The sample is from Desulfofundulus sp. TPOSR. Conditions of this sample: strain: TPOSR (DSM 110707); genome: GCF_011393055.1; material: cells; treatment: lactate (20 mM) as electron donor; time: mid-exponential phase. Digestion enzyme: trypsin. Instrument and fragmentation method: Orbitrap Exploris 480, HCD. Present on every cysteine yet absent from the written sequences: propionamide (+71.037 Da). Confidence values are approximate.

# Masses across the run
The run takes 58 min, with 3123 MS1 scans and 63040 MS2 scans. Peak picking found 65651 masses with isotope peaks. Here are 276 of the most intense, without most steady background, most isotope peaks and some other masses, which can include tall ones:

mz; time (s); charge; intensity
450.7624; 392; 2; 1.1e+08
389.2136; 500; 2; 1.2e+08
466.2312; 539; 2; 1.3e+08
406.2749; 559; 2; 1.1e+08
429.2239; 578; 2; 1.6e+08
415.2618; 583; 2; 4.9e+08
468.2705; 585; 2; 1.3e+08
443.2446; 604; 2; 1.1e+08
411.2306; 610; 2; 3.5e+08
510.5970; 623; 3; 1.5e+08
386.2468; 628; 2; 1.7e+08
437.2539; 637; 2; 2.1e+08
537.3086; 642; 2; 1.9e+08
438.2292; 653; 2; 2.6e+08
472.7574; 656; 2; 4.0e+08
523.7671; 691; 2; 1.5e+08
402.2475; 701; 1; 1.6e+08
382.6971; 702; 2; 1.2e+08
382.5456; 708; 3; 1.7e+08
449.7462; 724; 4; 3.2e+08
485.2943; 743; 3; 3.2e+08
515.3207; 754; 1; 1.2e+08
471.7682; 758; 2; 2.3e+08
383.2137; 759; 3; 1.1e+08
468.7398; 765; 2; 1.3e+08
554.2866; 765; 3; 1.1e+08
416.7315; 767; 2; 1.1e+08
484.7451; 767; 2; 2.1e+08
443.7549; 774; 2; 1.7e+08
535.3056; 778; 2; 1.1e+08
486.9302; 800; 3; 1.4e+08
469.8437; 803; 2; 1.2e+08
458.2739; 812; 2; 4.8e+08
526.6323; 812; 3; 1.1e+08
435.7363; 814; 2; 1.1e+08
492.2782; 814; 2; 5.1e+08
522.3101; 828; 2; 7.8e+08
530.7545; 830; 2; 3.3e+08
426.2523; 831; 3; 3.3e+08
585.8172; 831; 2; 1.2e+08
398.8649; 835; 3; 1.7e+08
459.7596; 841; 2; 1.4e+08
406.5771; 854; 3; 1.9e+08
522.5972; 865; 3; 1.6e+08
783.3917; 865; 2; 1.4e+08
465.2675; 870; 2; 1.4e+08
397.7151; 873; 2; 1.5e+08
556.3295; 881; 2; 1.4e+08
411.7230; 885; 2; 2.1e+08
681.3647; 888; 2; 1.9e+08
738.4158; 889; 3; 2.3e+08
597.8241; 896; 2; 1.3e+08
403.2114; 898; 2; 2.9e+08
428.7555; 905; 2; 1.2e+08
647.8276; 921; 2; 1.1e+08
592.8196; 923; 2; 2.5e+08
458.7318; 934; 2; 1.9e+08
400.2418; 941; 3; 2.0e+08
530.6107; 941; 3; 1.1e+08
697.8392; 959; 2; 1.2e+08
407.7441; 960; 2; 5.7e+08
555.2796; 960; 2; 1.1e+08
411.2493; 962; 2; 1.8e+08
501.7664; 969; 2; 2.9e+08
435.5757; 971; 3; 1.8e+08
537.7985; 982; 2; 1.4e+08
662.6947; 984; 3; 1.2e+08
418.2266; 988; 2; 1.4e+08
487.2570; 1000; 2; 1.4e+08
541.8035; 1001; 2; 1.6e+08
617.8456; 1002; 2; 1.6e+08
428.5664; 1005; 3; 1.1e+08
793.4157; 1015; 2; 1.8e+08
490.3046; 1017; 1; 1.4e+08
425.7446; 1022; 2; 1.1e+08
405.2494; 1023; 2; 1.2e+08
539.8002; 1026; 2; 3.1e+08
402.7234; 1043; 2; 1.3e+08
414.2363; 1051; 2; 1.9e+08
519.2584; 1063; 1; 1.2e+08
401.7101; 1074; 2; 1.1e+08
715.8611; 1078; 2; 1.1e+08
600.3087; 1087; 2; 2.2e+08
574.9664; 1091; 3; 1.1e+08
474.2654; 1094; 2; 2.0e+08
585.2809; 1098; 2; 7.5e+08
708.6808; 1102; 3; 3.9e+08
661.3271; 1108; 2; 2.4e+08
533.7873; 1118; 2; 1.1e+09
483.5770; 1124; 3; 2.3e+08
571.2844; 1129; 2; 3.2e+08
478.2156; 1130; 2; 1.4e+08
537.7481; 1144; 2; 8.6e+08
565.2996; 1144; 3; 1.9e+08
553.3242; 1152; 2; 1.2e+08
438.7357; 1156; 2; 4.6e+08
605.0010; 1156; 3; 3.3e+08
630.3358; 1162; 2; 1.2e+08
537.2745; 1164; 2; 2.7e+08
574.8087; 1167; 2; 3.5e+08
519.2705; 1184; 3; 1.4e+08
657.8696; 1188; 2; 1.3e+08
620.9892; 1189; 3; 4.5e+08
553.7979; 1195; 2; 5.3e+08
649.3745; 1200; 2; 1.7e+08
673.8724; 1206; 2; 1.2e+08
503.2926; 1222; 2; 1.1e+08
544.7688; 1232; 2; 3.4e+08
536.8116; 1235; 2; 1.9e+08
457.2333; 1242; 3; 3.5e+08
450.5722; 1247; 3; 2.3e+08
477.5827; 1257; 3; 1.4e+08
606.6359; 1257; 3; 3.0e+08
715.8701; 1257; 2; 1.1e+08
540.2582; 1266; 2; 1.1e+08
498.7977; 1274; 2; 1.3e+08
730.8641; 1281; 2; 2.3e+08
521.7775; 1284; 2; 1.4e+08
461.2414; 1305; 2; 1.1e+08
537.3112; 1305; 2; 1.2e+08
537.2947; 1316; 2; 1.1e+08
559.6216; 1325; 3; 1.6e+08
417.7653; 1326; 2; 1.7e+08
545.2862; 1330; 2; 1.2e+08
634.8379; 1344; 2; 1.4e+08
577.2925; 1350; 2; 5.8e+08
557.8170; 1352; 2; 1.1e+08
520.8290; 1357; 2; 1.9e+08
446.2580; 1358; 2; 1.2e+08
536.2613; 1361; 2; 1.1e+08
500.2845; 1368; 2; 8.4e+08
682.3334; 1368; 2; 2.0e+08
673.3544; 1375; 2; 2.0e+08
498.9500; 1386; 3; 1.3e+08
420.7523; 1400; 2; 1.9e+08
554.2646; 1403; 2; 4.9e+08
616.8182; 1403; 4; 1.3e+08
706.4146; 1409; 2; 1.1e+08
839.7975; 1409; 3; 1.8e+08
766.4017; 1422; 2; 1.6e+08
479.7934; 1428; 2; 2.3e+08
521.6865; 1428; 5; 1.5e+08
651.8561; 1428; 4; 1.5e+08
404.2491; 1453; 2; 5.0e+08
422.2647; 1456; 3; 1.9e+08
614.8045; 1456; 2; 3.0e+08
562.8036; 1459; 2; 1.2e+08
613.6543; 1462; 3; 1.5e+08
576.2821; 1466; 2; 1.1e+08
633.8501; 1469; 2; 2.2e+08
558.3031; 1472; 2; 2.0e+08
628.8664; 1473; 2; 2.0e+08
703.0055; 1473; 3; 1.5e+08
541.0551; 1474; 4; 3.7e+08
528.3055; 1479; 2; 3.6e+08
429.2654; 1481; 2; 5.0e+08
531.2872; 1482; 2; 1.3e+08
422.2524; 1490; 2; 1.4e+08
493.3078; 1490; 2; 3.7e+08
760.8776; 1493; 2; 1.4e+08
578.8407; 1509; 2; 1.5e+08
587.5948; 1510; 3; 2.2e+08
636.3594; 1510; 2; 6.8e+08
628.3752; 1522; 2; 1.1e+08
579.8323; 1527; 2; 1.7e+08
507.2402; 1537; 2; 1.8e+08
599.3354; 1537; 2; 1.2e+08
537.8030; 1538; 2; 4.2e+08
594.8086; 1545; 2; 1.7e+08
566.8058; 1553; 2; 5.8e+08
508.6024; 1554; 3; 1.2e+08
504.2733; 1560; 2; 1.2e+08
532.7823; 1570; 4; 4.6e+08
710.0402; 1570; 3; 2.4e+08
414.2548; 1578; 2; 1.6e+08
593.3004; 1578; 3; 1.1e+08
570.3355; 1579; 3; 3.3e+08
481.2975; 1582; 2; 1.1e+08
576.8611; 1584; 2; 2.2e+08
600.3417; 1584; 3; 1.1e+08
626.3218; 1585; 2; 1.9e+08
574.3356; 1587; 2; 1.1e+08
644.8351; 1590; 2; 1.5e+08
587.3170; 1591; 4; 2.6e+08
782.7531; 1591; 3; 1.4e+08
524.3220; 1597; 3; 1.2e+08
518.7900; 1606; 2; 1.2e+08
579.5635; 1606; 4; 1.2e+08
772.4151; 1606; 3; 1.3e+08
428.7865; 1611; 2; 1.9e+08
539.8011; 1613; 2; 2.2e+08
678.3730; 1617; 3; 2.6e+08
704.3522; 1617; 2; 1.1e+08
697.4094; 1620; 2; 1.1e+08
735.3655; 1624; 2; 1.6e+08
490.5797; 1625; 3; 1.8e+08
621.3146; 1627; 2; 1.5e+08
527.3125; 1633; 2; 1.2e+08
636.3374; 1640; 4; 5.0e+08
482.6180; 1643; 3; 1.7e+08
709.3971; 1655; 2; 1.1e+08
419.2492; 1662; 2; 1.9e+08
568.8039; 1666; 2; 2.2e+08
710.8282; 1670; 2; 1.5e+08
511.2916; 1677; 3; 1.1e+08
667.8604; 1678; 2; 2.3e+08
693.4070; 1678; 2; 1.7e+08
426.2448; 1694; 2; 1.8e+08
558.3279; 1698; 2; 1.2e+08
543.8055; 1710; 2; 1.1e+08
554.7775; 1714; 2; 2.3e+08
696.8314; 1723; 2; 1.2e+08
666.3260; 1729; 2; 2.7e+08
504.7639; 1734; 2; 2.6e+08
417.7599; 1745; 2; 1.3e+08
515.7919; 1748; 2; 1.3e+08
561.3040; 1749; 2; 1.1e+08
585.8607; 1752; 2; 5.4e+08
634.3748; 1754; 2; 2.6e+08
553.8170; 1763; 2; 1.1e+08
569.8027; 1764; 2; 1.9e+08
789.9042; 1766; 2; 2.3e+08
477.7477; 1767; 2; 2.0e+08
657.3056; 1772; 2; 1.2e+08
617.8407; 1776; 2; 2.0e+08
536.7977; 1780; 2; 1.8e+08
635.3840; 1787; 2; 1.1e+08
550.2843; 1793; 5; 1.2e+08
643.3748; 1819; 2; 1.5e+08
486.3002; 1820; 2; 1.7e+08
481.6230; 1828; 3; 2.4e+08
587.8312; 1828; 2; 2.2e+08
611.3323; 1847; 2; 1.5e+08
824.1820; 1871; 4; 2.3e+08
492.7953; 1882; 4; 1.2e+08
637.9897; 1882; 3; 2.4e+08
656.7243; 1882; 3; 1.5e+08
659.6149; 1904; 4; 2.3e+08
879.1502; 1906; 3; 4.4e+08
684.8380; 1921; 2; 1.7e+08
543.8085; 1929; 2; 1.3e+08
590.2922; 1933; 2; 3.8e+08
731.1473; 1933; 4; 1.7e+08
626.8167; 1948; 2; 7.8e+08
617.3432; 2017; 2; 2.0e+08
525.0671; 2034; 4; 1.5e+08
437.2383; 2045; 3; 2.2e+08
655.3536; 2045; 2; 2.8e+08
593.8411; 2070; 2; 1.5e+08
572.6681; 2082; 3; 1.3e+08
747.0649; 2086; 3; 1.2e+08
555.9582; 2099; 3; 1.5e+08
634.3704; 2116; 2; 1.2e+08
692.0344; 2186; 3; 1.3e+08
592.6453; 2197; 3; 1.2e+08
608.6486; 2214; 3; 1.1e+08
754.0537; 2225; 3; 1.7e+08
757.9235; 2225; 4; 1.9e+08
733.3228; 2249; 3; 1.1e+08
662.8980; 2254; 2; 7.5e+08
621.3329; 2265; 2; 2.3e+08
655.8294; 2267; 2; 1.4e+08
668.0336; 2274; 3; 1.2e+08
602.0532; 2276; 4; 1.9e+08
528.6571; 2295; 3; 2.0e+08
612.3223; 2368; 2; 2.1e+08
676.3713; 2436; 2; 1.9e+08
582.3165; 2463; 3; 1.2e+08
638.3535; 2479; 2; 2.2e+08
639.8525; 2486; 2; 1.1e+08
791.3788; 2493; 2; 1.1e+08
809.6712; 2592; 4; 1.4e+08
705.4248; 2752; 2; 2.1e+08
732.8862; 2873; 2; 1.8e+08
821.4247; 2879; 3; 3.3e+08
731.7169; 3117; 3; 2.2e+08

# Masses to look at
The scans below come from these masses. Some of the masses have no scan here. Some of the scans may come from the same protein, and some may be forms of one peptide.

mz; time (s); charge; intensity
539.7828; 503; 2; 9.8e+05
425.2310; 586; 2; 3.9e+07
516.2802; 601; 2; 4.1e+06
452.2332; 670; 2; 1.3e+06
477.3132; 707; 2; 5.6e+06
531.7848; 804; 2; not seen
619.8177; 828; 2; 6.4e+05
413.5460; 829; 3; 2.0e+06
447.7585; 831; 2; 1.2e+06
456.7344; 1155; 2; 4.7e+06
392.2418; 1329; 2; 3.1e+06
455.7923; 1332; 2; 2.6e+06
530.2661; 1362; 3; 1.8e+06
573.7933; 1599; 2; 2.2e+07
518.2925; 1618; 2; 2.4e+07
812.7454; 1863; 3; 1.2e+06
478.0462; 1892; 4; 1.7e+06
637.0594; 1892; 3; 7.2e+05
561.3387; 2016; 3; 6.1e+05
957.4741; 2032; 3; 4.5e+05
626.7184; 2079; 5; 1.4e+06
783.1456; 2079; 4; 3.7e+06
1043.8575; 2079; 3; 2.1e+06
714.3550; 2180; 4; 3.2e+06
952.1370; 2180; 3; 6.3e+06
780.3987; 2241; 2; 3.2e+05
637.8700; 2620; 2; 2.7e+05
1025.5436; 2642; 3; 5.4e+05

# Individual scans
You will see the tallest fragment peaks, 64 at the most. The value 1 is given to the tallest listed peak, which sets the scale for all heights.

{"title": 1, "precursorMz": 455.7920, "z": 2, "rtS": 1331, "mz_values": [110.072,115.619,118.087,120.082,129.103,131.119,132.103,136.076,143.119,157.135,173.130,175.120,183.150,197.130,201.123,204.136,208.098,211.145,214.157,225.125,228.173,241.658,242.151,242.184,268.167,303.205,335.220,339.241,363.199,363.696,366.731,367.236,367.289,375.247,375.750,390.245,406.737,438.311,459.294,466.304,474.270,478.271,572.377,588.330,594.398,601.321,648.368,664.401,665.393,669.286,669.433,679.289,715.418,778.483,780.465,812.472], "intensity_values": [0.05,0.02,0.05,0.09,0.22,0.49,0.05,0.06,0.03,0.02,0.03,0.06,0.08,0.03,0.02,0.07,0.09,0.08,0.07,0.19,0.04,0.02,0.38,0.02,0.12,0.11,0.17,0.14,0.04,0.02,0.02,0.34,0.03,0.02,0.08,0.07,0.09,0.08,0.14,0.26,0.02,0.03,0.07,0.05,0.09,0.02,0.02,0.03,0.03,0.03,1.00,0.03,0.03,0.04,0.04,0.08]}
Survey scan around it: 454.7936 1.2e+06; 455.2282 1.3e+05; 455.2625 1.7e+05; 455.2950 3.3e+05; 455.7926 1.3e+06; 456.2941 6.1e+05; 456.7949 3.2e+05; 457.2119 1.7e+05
Fragment assignments:
internal PL-CO	183.150
y2	204.136
internal PL	211.145
a2	214.157
b2-NH3	225.125
internal VK	228.173
b2	242.151
internal PLG	268.167
y3	303.205
y7++	335.220
internal PLGV	367.236
y5	459.294
internal PLGVV	466.304
y6	572.377
internal PLGVVK	594.398
y7	669.433
y8-NH3	780.465
Proposed sequence: LQPLGVVKG
Conf.: secure
Protein: a variant or close relative of 3'-phosphate/5'-hydroxy nucleic acid ligase (SAMN02745219_00991, A0A1M6DNX5, Desulfofundulus thermosubterraneus)

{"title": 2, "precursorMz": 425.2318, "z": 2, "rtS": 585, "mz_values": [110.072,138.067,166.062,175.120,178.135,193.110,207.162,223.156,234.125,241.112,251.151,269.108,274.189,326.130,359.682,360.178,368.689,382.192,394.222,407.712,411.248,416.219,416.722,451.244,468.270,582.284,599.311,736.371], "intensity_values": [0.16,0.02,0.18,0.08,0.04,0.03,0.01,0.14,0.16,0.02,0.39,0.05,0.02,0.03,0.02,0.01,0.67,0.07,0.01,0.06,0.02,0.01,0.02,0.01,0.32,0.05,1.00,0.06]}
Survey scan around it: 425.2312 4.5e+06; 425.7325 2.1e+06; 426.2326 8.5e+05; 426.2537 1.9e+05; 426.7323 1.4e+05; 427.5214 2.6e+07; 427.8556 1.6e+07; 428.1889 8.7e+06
Fragment assignments:
H immonium	110.072
y1	175.120
a2	223.156
internal HM-CO	241.112
b2	251.151
internal HM	269.108
y2	274.189
internal HMG	326.130
y6-NH3++	360.178
y6++	368.689
b3	382.192
y3-NH3	394.222
y3	411.248
prec-NH3++	416.722
y4-NH3	451.244
y4	468.270
y5-NH3	582.284
y5	599.311
y6	736.371
Proposed sequence: LHMGHVR
Conf.: secure
Protein: Leucine--tRNA ligase (leuS, A0A1M6FH36, Desulfofundulus thermosubterraneus)

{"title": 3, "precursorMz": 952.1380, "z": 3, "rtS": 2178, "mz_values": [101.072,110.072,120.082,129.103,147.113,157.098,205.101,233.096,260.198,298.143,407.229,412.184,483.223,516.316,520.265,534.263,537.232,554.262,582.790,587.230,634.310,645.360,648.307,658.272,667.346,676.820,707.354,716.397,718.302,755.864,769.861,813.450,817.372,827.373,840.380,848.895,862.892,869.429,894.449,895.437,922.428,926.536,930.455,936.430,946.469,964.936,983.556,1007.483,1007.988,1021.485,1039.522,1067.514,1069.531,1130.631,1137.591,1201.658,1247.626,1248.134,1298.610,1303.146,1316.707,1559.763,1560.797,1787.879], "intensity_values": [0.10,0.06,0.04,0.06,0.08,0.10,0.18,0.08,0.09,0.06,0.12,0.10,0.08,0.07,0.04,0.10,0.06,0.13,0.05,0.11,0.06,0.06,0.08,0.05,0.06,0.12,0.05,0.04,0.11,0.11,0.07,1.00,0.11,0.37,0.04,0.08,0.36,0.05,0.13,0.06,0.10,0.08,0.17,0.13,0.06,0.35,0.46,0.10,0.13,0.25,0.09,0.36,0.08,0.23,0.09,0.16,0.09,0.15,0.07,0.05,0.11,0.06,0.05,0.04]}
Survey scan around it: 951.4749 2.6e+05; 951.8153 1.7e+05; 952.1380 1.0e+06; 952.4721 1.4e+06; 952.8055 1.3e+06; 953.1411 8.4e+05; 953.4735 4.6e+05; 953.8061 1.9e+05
Fragment assignments:
Q immonium	101.072
H immonium	110.072
F immonium	120.082
y1-H2O	129.103
y1	147.113
a2	205.101
b2	233.096
y2	260.198
internal PAE	298.143
y8++	407.229
internal PAEN	412.184
internal PAENA	483.223
y5	516.316
b9++	534.263
internal PAENAA	554.262
b10++	582.790
internal PMGWD	587.230
y6	645.360
b11++	648.307
internal PMGWDA	658.272
b12++	676.820
y7	716.397
b6	718.302
b13++	769.861
y8	813.450
b7	817.372
b14++	827.373
b15++	862.892
y17++	894.449
y9	926.536
b8	930.455
b16++	936.430
prec-NH3+++	946.469
b17++	964.936
y10	983.556
b18++	1021.485
a9	1039.522
b9	1067.514
y11	1130.631
y21++	1137.591
y12	1201.658
y23++	1247.626
y23++ isotope	1248.134
y24-NH3++	1303.146
y17	1787.879
Proposed sequence: TMQGYHVLHPMGWDAFGLPAENAAIK
Conf.: secure
Protein: Leucine--tRNA ligase (leuS, A0A1M6FH36, Desulfofundulus thermosubterraneus)

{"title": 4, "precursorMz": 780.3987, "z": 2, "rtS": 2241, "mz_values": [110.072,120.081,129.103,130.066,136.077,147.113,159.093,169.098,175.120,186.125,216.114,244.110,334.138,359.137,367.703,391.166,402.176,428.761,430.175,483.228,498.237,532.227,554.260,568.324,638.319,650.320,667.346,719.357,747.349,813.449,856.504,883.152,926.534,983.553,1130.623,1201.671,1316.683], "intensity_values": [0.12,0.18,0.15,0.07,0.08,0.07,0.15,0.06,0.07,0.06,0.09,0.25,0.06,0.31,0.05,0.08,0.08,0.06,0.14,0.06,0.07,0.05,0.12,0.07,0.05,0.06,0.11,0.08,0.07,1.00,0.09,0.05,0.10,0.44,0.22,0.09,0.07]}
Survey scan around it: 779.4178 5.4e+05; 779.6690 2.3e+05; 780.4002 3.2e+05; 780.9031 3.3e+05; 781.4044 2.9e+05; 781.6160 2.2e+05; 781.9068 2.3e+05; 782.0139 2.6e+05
Against scan 3, the neutral mass is about 1294.61 Da lighter. Recurring here: that scan's y1, y8, y9, y10, y11 and y12.
Fragment assignments:
F immonium	120.081
y1-H2O	129.103
y1	147.113
W immonium	159.093
internal PA	169.098
a2	216.114
b2	244.110
b3	359.137
internal DAFG	391.166
a4	402.176
b4	430.175
internal PAENAA	554.260
a7	719.357
b7	747.349
y8	813.449
y9	926.534
y10	983.553
y11	1130.623
y12	1201.671
y13	1316.683
Proposed sequence: GWDAFGLPAENAAIK
Conf.: secure
Protein: Leucine--tRNA ligase (leuS, A0A1M6FH36, Desulfofundulus thermosubterraneus)

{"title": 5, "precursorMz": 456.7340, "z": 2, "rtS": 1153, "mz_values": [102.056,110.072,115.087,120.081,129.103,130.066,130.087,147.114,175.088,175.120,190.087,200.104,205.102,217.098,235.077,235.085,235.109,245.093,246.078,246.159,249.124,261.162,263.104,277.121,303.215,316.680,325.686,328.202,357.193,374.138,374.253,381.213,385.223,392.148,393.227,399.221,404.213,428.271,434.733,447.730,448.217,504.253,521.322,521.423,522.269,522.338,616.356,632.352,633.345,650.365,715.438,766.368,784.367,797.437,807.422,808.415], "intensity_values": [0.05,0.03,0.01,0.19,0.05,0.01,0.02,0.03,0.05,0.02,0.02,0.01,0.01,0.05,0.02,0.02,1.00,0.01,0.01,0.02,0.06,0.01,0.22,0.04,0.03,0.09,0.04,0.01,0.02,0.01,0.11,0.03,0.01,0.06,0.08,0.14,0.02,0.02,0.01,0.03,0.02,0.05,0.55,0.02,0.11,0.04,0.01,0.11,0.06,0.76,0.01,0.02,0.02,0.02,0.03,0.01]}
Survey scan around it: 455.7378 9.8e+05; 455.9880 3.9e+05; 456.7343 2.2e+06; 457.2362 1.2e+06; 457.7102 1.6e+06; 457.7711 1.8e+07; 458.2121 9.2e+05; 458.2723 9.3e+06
Fragment assignments:
E immonium	102.056
F immonium	120.081
y1-H2O	129.103
y1-NH3	130.087
y1	147.114
a2	235.109
b2-H2O	245.093
internal FE-CO	249.124
y4++	261.162
b2	263.104
internal FE	277.121
y2	303.215
y5-H2O++	316.680
y5++	325.686
b3-H2O	374.138
y3	374.253
b3	392.148
y6++	399.221
prec-H2O++	447.730
prec-NH3++	448.217
y4	521.322
y5-H2O	632.352
y5-NH3	633.345
y5	650.365
y6	797.437
Proposed sequence: DFEFARK
Conf.: secure
Protein: Leucine--tRNA ligase (leuS, A0A1M6FH36, Desulfofundulus thermosubterraneus)

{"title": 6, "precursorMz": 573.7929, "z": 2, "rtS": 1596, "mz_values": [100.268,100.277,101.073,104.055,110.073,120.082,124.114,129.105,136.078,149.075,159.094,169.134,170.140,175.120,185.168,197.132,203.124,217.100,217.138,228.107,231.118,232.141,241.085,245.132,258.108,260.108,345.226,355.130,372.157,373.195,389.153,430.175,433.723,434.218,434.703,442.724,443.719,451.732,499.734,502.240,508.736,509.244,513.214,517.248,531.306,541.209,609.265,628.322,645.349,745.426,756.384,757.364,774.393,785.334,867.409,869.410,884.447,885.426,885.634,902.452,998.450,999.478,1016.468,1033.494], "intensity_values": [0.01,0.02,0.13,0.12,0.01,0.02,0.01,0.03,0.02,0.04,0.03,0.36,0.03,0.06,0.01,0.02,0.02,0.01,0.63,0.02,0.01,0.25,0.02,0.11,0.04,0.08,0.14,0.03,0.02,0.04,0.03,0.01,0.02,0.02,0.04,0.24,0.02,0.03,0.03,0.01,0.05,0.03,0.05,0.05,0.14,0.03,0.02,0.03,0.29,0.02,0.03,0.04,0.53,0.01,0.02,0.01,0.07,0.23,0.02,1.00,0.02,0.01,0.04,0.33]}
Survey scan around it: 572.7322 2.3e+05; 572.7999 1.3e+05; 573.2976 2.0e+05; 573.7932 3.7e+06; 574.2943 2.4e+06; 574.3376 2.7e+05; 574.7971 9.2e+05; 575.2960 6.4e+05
Fragment assignments:
M immonium	104.055
W immonium	159.094
y1	175.120
a2	217.138
y2	232.141
b2	245.132
internal QE	258.108
internal MQ	260.108
y3	345.226
b3	373.195
internal MQE	389.153
internal ENW	430.175
y7-H2O++	442.724
y7++	451.732
b4	502.240
y8-NH3++	508.736
y8++	517.248
y4	531.306
y5-NH3	628.322
y5	645.349
y6-H2O	756.384
y6-NH3	757.364
y6	774.393
b6-NH3	785.334
y7-H2O	884.447
y7-NH3	885.426
y7	902.452
y8-NH3	1016.468
y8	1033.494
Proposed sequence: IMQENWIGR
Conf.: secure
Protein: Leucine--tRNA ligase (leuS, A0A1M6FH36, Desulfofundulus thermosubterraneus)

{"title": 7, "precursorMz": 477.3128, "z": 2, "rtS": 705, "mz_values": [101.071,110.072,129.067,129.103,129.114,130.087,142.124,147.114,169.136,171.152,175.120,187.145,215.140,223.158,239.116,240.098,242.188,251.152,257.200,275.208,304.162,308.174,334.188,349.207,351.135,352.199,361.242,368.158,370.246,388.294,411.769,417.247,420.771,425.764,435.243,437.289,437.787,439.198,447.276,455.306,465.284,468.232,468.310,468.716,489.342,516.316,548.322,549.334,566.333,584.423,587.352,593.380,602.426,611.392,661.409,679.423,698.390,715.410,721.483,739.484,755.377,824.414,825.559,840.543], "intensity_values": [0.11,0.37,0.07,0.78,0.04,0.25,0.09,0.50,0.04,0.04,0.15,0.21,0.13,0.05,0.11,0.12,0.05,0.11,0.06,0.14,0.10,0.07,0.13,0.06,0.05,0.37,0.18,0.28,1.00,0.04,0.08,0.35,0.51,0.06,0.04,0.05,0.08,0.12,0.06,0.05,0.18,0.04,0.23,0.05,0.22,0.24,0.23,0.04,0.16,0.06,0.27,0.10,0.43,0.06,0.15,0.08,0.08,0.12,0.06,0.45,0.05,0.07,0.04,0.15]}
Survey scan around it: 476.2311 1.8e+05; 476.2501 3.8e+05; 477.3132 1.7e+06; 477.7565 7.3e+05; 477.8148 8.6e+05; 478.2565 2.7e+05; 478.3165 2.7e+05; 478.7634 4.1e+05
Fragment assignments:
H immonium	110.072
y1-H2O	129.103
y1-NH3	130.087
y1	147.114
a2	187.145
b2	215.140
internal HL-CO	223.158
internal TH	239.116
internal IK	242.188
internal HL	251.152
y2-H2O	257.200
y2	275.208
b3-H2O	334.188
b3	352.199
y6-H2O++	361.242
y6++	370.246
y3	388.294
y7-H2O++	411.769
y7++	420.771
a4	437.289
b4-H2O	447.276
b4	465.284
prec-H2O++	468.310
y4	489.342
b5-H2O	548.322
b5	566.333
y5	602.426
b6-H2O	661.409
b6	679.423
y6	739.484
Proposed sequence: LTHLTIKK
Conf.: secure
Protein: a variant or close relative of Leucine--tRNA ligase (leuS, A0A1M6FH36, Desulfofundulus thermosubterraneus)

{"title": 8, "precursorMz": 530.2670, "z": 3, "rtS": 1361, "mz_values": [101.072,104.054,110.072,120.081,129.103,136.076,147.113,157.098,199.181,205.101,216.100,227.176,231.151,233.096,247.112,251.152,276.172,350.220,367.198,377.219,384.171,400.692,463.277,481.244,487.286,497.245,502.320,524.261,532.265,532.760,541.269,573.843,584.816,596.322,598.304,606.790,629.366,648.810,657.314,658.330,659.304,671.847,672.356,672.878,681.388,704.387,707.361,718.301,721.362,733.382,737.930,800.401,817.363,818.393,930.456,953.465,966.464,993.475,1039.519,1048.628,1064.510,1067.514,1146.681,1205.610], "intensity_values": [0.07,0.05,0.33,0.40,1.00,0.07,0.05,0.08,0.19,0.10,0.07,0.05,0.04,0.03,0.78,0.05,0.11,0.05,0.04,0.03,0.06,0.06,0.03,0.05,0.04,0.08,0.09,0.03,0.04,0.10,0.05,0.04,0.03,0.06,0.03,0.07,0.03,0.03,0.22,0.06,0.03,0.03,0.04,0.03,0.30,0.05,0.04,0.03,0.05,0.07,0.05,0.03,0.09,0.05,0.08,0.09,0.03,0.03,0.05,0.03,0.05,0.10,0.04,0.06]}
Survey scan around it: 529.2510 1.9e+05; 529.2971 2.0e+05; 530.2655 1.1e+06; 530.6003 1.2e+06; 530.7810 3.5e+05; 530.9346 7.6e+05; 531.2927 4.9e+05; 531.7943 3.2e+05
Fragment assignments:
Q immonium	101.072
M immonium	104.054
H immonium	110.072
F immonium	120.081
Y immonium	136.076
internal TM-CO	205.101
internal TM	233.096
y2	247.112
internal LH	251.152
b2	276.172
internal HVL	350.220
y6++	367.198
b3	377.219
y3	384.171
y12+++	481.244
prec-H2O+++	524.261
y9-NH3++	532.760
y9++	541.269
y5	596.322
y10++	606.790
y11++	657.314
b11++	671.847
y12++	721.362
y6	733.382
y8	953.465
b8	993.475
y9-NH3	1064.510
b10	1205.610
Proposed sequence: FKTMQGYHVLHPM
Conf.: secure
Protein: Leucine--tRNA ligase (leuS, A0A1M6FH36, Desulfofundulus thermosubterraneus)

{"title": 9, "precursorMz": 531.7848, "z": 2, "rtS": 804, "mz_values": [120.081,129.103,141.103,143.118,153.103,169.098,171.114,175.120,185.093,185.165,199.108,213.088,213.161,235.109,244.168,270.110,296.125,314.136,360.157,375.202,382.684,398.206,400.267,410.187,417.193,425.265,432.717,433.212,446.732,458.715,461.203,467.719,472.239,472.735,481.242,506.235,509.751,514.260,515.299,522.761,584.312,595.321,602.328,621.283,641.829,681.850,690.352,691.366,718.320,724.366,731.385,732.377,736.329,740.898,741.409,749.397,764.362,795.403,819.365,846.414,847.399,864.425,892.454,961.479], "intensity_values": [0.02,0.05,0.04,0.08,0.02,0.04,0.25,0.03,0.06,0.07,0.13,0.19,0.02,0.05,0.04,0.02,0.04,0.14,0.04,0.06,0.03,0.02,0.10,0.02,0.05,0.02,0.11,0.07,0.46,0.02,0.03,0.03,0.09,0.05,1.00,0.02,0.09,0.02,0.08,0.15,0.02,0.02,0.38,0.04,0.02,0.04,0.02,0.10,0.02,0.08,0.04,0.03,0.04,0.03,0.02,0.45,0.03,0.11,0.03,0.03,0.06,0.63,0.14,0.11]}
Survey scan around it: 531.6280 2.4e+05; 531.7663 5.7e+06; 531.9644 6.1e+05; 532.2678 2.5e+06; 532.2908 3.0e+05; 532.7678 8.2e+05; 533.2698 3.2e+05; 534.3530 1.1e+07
Fragment assignments:
F immonium	120.081
y1-H2O	129.103
internal PD-CO	185.093
internal PD	213.088
internal FS	235.109
y2	244.168
internal PDF	360.157
y6++	375.202
y3	400.267
y7++	432.717
y8-H2O++	472.239
y8++	481.242
internal FSDR	506.235
y4	515.299
y5-H2O	584.312
y5	602.328
internal PDFSDR	718.320
y6-H2O	731.385
y6-NH3	732.377
y6	749.397
y7-H2O	846.414
y7-NH3	847.399
y7	864.425
y8	961.479
Proposed sequence: VPDFSDRPK with an M+2 precursor
Conf.: probable
Protein: a variant or close relative of Leucine--tRNA ligase (leuS, A0A1M6FH36, Desulfofundulus thermosubterraneus)

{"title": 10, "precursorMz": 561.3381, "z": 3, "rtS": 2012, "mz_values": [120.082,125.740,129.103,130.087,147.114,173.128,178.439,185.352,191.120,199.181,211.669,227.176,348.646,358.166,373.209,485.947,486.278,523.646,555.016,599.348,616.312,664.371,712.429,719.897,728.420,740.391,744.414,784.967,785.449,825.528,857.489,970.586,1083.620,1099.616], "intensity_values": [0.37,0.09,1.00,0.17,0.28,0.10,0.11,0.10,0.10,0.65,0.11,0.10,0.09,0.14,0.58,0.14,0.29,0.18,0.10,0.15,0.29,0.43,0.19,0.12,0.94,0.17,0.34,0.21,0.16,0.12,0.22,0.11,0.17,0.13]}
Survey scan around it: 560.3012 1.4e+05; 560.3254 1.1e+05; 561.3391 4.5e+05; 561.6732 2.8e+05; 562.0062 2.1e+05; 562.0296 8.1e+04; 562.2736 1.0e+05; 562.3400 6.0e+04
Fragment assignments:
y1-H2O	129.103
y1-NH3	130.087
y1	147.114
a2	199.181
b2	227.176
internal DLE	358.166
y3	373.209
y12+++	485.947
y13+++	523.646
y5	616.312
y11++	664.371
b6	712.429
y12-NH3++	719.897
y12++	728.420
y6	744.414
y13++	784.967
b7	825.528
y7	857.489
y8	970.586
y9	1099.616
Proposed sequence: LLKDLELLKGWPEK
Conf.: secure
Protein: Leucine--tRNA ligase (leuS, A0A1M6FH36, Desulfofundulus thermosubterraneus)

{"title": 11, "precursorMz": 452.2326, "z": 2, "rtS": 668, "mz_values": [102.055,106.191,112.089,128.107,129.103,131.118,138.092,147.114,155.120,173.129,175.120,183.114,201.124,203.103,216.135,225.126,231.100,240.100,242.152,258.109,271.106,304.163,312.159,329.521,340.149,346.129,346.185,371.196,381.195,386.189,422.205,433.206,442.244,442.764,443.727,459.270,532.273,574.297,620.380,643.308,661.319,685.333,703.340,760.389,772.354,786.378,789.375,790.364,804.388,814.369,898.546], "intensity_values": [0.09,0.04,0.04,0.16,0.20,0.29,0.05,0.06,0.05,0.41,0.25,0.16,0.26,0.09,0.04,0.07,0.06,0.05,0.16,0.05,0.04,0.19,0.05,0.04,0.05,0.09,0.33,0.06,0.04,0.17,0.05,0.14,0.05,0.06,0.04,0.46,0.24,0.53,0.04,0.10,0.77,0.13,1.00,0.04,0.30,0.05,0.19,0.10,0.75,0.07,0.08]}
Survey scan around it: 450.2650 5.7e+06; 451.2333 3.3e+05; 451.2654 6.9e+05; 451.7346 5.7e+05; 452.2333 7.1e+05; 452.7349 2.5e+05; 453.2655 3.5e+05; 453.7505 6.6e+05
Fragment assignments:
E immonium	102.055
R-NH3 immonium	112.089
a2	173.129
y1	175.120
b2-H2O	183.114
b2	201.124
internal TE-CO	203.103
internal TE	231.100
b3-H2O	312.159
internal TED	346.129
y3	346.185
y4-NH3	442.244
y4	459.270
y5	574.297
y6-H2O	685.333
y6	703.340
y7-H2O	786.378
y7	804.388
Proposed sequence: VTEDIGNR
Conf.: secure
Protein: Leucine--tRNA ligase (leuS, A0A1M6FH36, Desulfofundulus thermosubterraneus)

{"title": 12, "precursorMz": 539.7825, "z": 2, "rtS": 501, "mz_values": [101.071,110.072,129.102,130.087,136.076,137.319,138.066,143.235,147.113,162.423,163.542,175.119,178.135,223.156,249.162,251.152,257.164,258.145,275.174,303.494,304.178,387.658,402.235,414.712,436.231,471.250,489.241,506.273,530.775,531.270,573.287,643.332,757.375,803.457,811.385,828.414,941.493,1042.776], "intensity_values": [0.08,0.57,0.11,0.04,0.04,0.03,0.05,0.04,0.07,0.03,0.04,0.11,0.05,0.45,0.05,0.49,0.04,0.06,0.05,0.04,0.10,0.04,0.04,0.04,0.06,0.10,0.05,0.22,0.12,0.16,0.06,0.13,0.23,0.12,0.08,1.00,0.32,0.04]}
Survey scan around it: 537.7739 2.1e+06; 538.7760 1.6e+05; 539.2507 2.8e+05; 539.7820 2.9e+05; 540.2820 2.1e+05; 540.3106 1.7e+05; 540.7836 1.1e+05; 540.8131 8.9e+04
Fragment assignments:
H immonium	110.072
Y immonium	136.076
y1	175.119
a2	223.156
b2	251.152
b3-H2O	304.178
y7++	414.712
b4	436.231
y8++	471.250
y4-NH3	489.241
y4	506.273
prec-H2O++	530.775
prec-NH3++	531.270
b5	573.287
y5	643.332
y6	757.375
y7-NH3	811.385
y7	828.414
y8	941.493
Proposed sequence: HLANHPYAR
Conf.: secure
Protein: 3'-phosphate/5'-hydroxy nucleic acid ligase (SAMN02745219_00991, A0A1M6DNX5, Desulfofundulus thermosubterraneus)

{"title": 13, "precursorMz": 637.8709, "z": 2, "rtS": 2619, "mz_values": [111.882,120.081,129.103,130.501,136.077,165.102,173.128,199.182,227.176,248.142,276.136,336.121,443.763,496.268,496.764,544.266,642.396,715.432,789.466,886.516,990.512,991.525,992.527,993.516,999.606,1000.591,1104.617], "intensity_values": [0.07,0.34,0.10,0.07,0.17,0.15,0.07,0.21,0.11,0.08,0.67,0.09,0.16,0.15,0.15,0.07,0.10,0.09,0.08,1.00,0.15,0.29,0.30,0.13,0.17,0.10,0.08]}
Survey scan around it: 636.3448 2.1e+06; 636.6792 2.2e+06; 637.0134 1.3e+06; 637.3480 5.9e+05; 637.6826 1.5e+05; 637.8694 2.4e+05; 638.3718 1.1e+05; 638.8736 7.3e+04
Fragment assignments:
F immonium	120.081
a2	248.142
b2	276.136
y8++	443.763
y6	642.396
y7	789.466
y8	886.516
y9	999.606
Proposed sequence: FQIPFGLPISR
Conf.: probable
Protein: Sporulation-control protein (SAMN02745219_00241, A0A1M6ARB1, Desulfofundulus thermosubterraneus)

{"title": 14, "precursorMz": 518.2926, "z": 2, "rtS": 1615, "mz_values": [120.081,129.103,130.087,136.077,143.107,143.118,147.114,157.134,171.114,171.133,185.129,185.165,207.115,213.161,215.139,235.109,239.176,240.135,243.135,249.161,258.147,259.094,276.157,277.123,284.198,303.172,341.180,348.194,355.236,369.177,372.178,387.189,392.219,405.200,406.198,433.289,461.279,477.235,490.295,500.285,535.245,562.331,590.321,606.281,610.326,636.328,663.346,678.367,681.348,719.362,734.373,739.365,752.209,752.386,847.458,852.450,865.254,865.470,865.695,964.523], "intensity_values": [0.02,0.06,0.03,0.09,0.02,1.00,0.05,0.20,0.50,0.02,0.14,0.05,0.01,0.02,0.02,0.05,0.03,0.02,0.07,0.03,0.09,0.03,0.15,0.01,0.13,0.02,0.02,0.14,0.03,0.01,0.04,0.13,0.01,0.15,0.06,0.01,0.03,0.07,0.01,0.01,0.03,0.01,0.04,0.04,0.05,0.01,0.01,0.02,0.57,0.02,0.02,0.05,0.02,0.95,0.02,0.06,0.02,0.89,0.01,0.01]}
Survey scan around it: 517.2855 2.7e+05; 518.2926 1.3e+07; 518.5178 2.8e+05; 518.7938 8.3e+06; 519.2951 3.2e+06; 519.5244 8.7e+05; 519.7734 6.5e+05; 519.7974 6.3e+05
Fragment assignments:
y1-H2O	129.103
y1-NH3	130.087
Y immonium	136.077
a2	143.118
y1	147.114
b2	171.114
internal VI-CO	185.165
internal AY-CO	207.115
internal VI	213.161
internal LE-CO	215.139
internal AY	235.109
internal LE	243.135
y2-H2O	258.147
internal EE	259.094
y2	276.157
b3	284.198
y5++	341.180
internal IAY	348.194
b4	355.236
internal LEE	372.178
y3-H2O	387.189
y3	405.200
internal YLE	406.198
internal IAYL	461.279
internal AYLE	477.235
b5-H2O	500.285
internal YLEE	535.245
y5	681.348
y6-H2O	734.373
y6	752.386
y7-H2O	847.458
y7	865.470
Proposed sequence: AVIAYLEEK
Conf.: secure
Protein: Leucine--tRNA ligase (leuS, A0A1M6FH36, Desulfofundulus thermosubterraneus)
Probably co-isolated: AILEFASASK (2+), giving b2 185.129, y4 392.219, y6 610.326, y7 739.365, y8 852.450

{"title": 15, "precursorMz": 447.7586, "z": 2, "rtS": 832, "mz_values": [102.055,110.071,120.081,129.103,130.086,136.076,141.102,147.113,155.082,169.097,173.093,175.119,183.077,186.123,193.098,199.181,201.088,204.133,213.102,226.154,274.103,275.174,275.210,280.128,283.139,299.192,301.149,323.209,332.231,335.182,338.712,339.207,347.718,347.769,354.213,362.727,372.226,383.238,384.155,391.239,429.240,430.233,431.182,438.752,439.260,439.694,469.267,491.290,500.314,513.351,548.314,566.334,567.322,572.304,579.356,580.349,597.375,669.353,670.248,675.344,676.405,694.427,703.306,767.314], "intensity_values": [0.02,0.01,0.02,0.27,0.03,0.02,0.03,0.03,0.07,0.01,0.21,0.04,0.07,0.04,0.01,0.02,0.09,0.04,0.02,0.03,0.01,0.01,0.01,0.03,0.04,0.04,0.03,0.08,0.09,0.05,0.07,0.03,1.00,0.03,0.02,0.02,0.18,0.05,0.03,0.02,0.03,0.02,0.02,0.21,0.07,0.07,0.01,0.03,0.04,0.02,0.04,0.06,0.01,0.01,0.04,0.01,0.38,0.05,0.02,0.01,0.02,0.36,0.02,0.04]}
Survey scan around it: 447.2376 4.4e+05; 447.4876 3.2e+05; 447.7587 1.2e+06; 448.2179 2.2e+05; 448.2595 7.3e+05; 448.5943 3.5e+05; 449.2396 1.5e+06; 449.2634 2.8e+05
Fragment assignments:
a1	102.055
y1-H2O	129.103
y1-NH3	130.086
internal AP-CO	141.102
y1	147.113
internal AP	169.097
a2	173.093
b2-H2O	183.077
y2-H2O	186.123
b2	201.088
y2	204.133
internal PK	226.154
y3	275.174
b3-H2O	280.128
y6++	299.192
internal PPK	323.209
y7-NH3++	339.207
y7++	347.718
y4-H2O	354.213
y4	372.226
y8++	383.238
prec-H2O++	438.752
y5	500.314
y6-NH3	580.349
y6	597.375
y7	694.427
Proposed sequence: EAPPKPAGK
Conf.: secure
Protein: Leucine--tRNA ligase (leuS, A0A1M6FH36, Desulfofundulus thermosubterraneus)

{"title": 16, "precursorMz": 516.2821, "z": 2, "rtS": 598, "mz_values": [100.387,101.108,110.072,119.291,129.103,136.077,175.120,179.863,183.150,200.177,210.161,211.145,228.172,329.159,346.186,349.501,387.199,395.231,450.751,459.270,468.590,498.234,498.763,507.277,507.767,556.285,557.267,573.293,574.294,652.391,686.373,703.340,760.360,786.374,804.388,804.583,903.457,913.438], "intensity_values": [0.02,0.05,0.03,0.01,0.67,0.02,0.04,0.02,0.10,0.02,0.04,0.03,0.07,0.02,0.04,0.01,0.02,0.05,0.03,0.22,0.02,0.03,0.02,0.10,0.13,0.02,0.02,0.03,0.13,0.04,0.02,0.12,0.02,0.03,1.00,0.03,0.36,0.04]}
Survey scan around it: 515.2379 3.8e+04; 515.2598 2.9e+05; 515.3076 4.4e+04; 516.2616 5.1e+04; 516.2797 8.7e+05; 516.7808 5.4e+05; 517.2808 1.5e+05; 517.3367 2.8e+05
Compared with scan 11, this peptide measures about 128.10 Da heavier. Shared peaks include scan 11's y1, y3, y4, y5, y6 and y7.
Fragment assignments:
a1	101.108
y1	175.120
a2	200.177
b2-H2O	210.161
b2-NH3	211.145
b2	228.172
y3-NH3	329.159
y3	346.186
y4	459.270
prec-H2O++	507.277
prec-NH3++	507.767
y5-H2O	556.285
y5-NH3	557.267
b5	573.293
y5	574.294
b6	686.373
y6	703.340
y7-H2O	786.374
y7	804.388
y8	903.457
Proposed sequence: KVTEDIGNR
Conf.: secure
Protein: Leucine--tRNA ligase (leuS, A0A1M6FH36, Desulfofundulus thermosubterraneus)

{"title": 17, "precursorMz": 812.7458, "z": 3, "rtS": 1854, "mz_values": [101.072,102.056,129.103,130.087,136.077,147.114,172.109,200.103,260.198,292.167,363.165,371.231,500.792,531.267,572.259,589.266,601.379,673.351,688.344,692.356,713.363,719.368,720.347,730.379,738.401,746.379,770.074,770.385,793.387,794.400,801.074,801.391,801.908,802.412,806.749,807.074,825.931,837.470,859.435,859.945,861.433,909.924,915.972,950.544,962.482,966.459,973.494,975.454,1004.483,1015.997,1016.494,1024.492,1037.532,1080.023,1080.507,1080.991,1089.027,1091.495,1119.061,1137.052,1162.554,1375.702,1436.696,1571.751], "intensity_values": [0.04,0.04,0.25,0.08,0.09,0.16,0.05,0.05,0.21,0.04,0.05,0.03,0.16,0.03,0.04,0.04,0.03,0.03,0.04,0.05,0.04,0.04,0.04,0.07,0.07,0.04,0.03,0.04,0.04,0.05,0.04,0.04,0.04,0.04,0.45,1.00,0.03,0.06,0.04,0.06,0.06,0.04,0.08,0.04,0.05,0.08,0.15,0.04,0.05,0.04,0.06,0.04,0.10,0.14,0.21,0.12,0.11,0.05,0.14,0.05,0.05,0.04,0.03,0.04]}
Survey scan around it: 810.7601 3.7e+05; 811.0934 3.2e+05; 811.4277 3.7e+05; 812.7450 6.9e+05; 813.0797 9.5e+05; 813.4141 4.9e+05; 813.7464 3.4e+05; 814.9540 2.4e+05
Fragment assignments:
a1	101.072
E immonium	102.056
y1-H2O	129.103
y1-NH3	130.087
Y immonium	136.077
y1	147.114
a2	172.109
b2	200.103
y2	260.198
internal YK	292.167
b3	363.165
y3-H2O	371.231
y8++	500.792
b9++	531.267
b5-NH3	589.266
y11++	688.344
b6	719.368
y18+++	746.379
y13-NH3++	793.387
y13++	801.908
y13++ isotope	802.412
prec-H2O+++	806.749
prec-NH3+++	807.074
y14++	859.435
y15++	915.972
b16-NH3++	966.459
y16++	973.494
b17-NH3++	1015.997
b17-NH3++ isotope	1016.494
b17++	1024.492
y17++	1037.532
b18-H2O++	1080.023
b18-NH3++	1080.507
b18++	1089.027
y18++	1119.061
b19-NH3++	1137.052
y11	1375.702
Proposed sequence: QAYKDIDQVMEDQRDLVEIK
Conf.: secure
Protein: 3'-phosphate/5'-hydroxy nucleic acid ligase (SAMN02745219_00991, A0A1M6DNX5, Desulfofundulus thermosubterraneus)

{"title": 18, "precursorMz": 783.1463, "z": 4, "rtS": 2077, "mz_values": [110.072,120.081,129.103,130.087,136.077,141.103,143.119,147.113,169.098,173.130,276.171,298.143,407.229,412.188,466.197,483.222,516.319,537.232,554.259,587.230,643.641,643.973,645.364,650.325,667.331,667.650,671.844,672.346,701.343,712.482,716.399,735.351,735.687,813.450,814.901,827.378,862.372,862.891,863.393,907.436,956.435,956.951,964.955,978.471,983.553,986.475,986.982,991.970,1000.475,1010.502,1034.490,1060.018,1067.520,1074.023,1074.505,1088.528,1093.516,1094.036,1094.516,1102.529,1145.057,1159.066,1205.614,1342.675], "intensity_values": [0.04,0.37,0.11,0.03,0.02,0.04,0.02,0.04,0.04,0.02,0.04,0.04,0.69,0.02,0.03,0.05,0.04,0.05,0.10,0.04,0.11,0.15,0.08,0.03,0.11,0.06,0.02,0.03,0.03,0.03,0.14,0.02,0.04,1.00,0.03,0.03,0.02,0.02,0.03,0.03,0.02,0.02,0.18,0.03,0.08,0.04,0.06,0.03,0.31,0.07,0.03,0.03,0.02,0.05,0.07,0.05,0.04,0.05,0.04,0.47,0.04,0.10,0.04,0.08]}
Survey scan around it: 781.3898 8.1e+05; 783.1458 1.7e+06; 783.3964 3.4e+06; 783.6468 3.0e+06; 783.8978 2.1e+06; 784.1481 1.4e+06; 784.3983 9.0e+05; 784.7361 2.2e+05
Compared with scan 3, the neutral mass is about 275.16 Da heavier. Shared peaks include that scan's y1, y5, y6, y7, y8, y8++ and y10. Shifted by that mass, divided by the ion's charge: scan 3's b8 to 1205.614 (b10 here), b9 to 1342.675 (b11 here), b9++ to 671.844 (b11++ here), b13++ to 907.436 (b15++ here), b14++ to 964.955 (b16++ here).
Fragment assignments:
H immonium	110.072
F immonium	120.081
y1-H2O	129.103
y1-NH3	130.087
Y immonium	136.077
internal PA-CO	141.103
y1	147.113
internal PA	169.098
b2	276.171
internal PAE	298.143
y8++	407.229
internal PAEN	412.188
internal PAENA	483.222
y5	516.319
internal PAENAA	554.259
internal PMGWD	587.230
b16+++	643.641
b16+++ isotope	643.973
y6	645.364
y13-NH3++	650.325
b17+++	667.331
b11++	671.844
b11++ isotope	672.346
y7	716.399
b19+++	735.351
b19+++ isotope	735.687
y8	813.450
b15++	907.436
b16-NH3++	956.435
b16++	964.955
y10	983.553
b17-NH3++	991.970
b17++	1000.475
y19-H2O++	1010.502
b18++	1074.023
b9-H2O	1074.505
b19-H2O++	1093.516
b19++	1102.529
b20++	1159.066
b10	1205.614
b11	1342.675
Proposed sequence: FKTMQGYHVLHPMGWDAFGLPAENAAIK
Conf.: probable
Protein: Leucine--tRNA ligase (leuS, A0A1M6FH36, Desulfofundulus thermosubterraneus)

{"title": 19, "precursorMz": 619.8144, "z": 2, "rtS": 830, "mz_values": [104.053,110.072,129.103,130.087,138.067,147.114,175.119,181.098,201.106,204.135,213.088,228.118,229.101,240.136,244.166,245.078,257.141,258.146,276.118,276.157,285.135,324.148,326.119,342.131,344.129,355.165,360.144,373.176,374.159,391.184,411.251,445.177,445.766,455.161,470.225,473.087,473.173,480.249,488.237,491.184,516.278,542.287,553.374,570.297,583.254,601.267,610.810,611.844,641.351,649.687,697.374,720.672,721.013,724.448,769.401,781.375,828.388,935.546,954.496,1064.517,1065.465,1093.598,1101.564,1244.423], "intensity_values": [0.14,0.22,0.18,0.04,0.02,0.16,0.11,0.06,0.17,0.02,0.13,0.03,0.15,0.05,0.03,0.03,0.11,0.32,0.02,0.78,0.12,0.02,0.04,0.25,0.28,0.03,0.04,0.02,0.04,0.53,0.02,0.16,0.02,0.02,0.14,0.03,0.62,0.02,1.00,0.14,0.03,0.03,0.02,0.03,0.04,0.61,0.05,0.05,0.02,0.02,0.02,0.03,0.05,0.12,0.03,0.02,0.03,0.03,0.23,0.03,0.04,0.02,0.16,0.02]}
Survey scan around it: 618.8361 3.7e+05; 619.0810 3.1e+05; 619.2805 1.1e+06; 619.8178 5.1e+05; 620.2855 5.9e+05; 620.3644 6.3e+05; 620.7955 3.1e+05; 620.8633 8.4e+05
Fragment assignments:
M immonium	104.053
H immonium	110.072
y1	175.119
a2	257.141
b2	285.135
b3-H2O	324.148
y3	411.251
y4	542.287
prec-H2O++	610.810
y5	641.351
y6	769.401
b7	828.388
y8	954.496
b9	1064.517
y9	1101.564
Proposed sequence: HFGQQVMVHR
Conf.: probable
Protein: 3'-phosphate/5'-hydroxy nucleic acid ligase (SAMN02745219_00991, A0A1M6DNX5, Desulfofundulus thermosubterraneus)

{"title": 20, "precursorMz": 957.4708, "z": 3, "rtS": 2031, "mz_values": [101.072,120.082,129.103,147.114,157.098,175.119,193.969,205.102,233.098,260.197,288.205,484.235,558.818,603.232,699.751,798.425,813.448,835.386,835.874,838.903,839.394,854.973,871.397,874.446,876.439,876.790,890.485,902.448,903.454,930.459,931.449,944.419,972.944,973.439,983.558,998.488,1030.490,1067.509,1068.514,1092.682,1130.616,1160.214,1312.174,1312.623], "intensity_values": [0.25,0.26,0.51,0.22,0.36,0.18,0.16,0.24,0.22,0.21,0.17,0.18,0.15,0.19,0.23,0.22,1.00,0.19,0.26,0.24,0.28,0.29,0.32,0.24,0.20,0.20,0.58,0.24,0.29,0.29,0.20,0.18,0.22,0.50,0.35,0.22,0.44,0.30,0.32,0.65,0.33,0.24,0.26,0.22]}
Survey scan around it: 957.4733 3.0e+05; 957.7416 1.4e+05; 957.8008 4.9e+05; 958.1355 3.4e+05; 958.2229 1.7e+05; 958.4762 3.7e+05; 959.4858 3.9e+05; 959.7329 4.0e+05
Compared with scan 3, this peptide measures about 16.00 Da heavier. Shared peaks include that scan's b2, b8, b9, y1, y2, y8, y10 and y11. Moved by the same mass, divided by the ion's charge: scan 3's b14++ to 835.386, b16++ to 944.419, b17++ to 972.944, y17++ to 902.448.
Fragment assignments:
Q immonium	101.072
F immonium	120.082
y1-H2O	129.103
y1	147.114
a2	205.102
b2	233.098
y2	260.197
y8	813.448
b14++	835.386
y17++	902.448
b8	930.459
b16++	944.419
b17++	972.944
y10	983.558
b9	1067.509
y20-NH3++	1068.514
y11	1130.616
Proposed sequence: TMQGYHVLHPM[+15.9949]GWDAFGLPAENAAIK
Conf.: probable
Protein: Leucine--tRNA ligase (leuS, A0A1M6FH36, Desulfofundulus thermosubterraneus)

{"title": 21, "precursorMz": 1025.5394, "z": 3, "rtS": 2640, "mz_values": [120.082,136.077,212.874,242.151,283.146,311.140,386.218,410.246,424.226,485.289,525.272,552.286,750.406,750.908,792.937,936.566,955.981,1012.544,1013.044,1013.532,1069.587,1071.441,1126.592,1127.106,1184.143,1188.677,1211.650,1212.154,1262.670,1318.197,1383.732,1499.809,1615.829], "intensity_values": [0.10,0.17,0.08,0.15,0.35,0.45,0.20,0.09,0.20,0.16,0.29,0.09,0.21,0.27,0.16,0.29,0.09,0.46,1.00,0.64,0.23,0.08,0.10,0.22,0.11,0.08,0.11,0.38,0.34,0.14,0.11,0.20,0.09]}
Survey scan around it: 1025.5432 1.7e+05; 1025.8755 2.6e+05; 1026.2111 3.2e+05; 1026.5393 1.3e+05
Fragment assignments:
F immonium	120.082
Y immonium	136.077
internal LQ	242.151
a2	283.146
b2	311.140
y3	386.218
internal IPQA	410.246
b3	424.226
y4	485.289
internal PQAID	525.272
b4	552.286
y13++	750.406
y13++ isotope	750.908
y8	936.566
y18++	1012.544
y18++ isotope	1013.044
y20++	1126.592
y22++	1211.650
y13	1499.809
Proposed sequence: YFLQTGLDIPQAIDPVDHDPIQIVPNR
Conf.: probable
Protein: Sporulation-control protein (SAMN02745219_00241, A0A1M6ARB1, Desulfofundulus thermosubterraneus)

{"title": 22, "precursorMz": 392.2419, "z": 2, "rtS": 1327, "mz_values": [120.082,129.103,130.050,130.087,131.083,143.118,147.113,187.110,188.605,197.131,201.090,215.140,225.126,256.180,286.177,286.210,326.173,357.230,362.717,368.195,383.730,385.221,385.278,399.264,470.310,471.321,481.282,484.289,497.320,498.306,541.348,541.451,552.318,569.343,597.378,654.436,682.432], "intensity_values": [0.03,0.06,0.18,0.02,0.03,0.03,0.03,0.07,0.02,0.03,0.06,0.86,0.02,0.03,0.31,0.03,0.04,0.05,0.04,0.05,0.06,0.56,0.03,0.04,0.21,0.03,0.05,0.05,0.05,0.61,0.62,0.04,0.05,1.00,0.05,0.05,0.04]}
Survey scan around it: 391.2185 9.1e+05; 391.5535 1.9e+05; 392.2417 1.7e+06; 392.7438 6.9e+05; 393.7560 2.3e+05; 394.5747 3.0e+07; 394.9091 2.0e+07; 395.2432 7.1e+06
Fragment assignments:
y2	187.110
y3	286.177
a3	357.230
b3-NH3	368.195
prec-NH3++	383.730
b3	385.221
y4	399.264
a4	470.310
b4-NH3	481.282
b4	498.306
b5	597.378
y6	654.436
Proposed sequence: ERVLVPA
Conf.: probable
Protein: Leucine--tRNA ligase (leuS, A0A1M6FH36, Desulfofundulus thermosubterraneus)

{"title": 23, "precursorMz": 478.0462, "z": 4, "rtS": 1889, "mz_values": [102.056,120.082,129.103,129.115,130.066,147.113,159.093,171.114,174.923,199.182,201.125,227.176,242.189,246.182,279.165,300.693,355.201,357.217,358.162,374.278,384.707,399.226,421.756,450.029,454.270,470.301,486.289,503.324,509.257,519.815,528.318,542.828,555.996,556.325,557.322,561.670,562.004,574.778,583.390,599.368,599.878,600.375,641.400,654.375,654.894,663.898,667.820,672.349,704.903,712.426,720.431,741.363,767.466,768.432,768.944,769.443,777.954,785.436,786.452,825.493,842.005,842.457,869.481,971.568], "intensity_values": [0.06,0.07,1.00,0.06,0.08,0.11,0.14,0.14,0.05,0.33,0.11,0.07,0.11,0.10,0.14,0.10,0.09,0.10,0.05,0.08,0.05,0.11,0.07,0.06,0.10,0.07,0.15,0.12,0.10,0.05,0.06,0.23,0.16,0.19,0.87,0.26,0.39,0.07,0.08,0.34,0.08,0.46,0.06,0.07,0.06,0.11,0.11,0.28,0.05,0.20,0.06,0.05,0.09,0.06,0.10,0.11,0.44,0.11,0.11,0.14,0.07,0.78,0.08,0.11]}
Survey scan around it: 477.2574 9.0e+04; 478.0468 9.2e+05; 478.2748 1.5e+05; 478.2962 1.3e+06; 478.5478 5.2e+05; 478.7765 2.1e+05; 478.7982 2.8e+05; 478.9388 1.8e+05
Compared with scan 10, this peptide measures about 227.16 Da heavier. The peaks in common include scan 10's b2, b6 and y1. Shifted by that mass, divided by the ion's charge: scan 10's y3 to 600.375 (y5 here), y6 to 971.568 (y8 here), y11++ to 777.954 (y13++ here), y12++ to 842.005 (y14++ here), y12+++ to 561.670 (y14+++ here).
Fragment assignments:
E immonium	102.056
y1-H2O	129.103
y1	147.113
W immonium	159.093
a2	199.182
b2	227.176
internal LK	242.189
y2	246.182
y5++	300.693
internal PEK	355.201
internal LKD	357.217
internal DLE	358.162
y3	374.278
internal PEKV	454.270
b4	470.301
y8++	486.289
y4	503.324
y9++	542.828
y14+++	561.670
y14+++ isotope	562.004
b5	583.390
y10++	599.368
y5	600.375
y11-H2O++	654.894
y11++	663.898
b6	712.426
y12++	720.431
b13++	768.432
y13-H2O++	768.944
y13-NH3++	769.443
y13++	777.954
y6	786.452
b7	825.493
y14++	842.005
y8	971.568
Proposed sequence: LLKDLELLKGWPEKVK
Conf.: secure
Protein: Leucine--tRNA ligase (leuS, A0A1M6FH36, Desulfofundulus thermosubterraneus)
Probably co-isolated: IGLDPVWR (2+), giving b2 171.114, b4 399.226, y4 557.322, y5 672.349, y6 785.436, y7 842.457

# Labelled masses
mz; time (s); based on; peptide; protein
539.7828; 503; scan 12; HLANHPYAR; 3'-phosphate/5'-hydroxy nucleic acid ligase (A0A1M6DNX5)
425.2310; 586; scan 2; LHMGHVR; leuS
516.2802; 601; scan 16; KVTEDIGNR; leuS
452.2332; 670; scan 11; VTEDIGNR; leuS
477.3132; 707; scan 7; LTHLTIKK; a variant or close relative of leuS
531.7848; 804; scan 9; VPDFSDRPK with an M+2 precursor; a variant or close relative of leuS
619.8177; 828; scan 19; HFGQQVMVHR; 3'-phosphate/5'-hydroxy nucleic acid ligase (A0A1M6DNX5)
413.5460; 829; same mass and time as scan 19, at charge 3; HFGQQVMVHR; 3'-phosphate/5'-hydroxy nucleic acid ligase (A0A1M6DNX5)
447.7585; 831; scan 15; EAPPKPAGK; leuS
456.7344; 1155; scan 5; DFEFARK; leuS
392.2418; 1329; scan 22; ERVLVPA; leuS
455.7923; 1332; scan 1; LQPLGVVKG; a variant or close relative of 3'-phosphate/5'-hydroxy nucleic acid ligase (A0A1M6DNX5)
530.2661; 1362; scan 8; FKTMQGYHVLHPM; leuS
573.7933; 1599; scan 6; IMQENWIGR; leuS
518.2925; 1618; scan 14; AVIAYLEEK; leuS
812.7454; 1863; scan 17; QAYKDIDQVMEDQRDLVEIK; 3'-phosphate/5'-hydroxy nucleic acid ligase (A0A1M6DNX5)
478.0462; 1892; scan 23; LLKDLELLKGWPEKVK; leuS
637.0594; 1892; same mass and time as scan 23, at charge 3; LLKDLELLKGWPEKVK; leuS
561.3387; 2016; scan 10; LLKDLELLKGWPEK; leuS
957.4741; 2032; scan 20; TMQGYHVLHPM[+15.9949]GWDAFGLPAENAAIK; leuS
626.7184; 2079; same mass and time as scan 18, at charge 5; FKTMQGYHVLHPMGWDAFGLPAENAAIK; leuS
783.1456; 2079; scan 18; FKTMQGYHVLHPMGWDAFGLPAENAAIK; leuS
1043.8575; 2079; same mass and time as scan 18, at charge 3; FKTMQGYHVLHPMGWDAFGLPAENAAIK; leuS
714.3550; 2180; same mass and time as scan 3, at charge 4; TMQGYHVLHPMGWDAFGLPAENAAIK; leuS
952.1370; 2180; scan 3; TMQGYHVLHPMGWDAFGLPAENAAIK; leuS
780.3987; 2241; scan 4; GWDAFGLPAENAAIK; leuS
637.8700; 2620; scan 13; FQIPFGLPISR; Sporulation-control protein (A0A1M6ARB1)
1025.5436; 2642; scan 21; YFLQTGLDIPQAIDPVDHDPIQIVPNR; Sporulation-control protein (A0A1M6ARB1)

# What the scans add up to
- Scans 1, 12, 17 and 19: 4 peptides of 3'-phosphate/5'-hydroxy nucleic acid ligase (SAMN02745219_00991, A0A1M6DNX5, Desulfofundulus thermosubterraneus) or of its close relatives.
- Scans 2, 3, 4, 5, 6, 7, 8, 9, 10, 11, 14, 15, 16, 18, 20, 22 and 23: 16 peptides of Leucine--tRNA ligase (leuS, A0A1M6FH36, Desulfofundulus thermosubterraneus) or of its close relatives.
- Scans 13 and 21: 2 peptides of Sporulation-control protein (SAMN02745219_00241, A0A1M6ARB1, Desulfofundulus thermosubterraneus). These scans cover residues 95-105 and 110-136 of its 229 residues.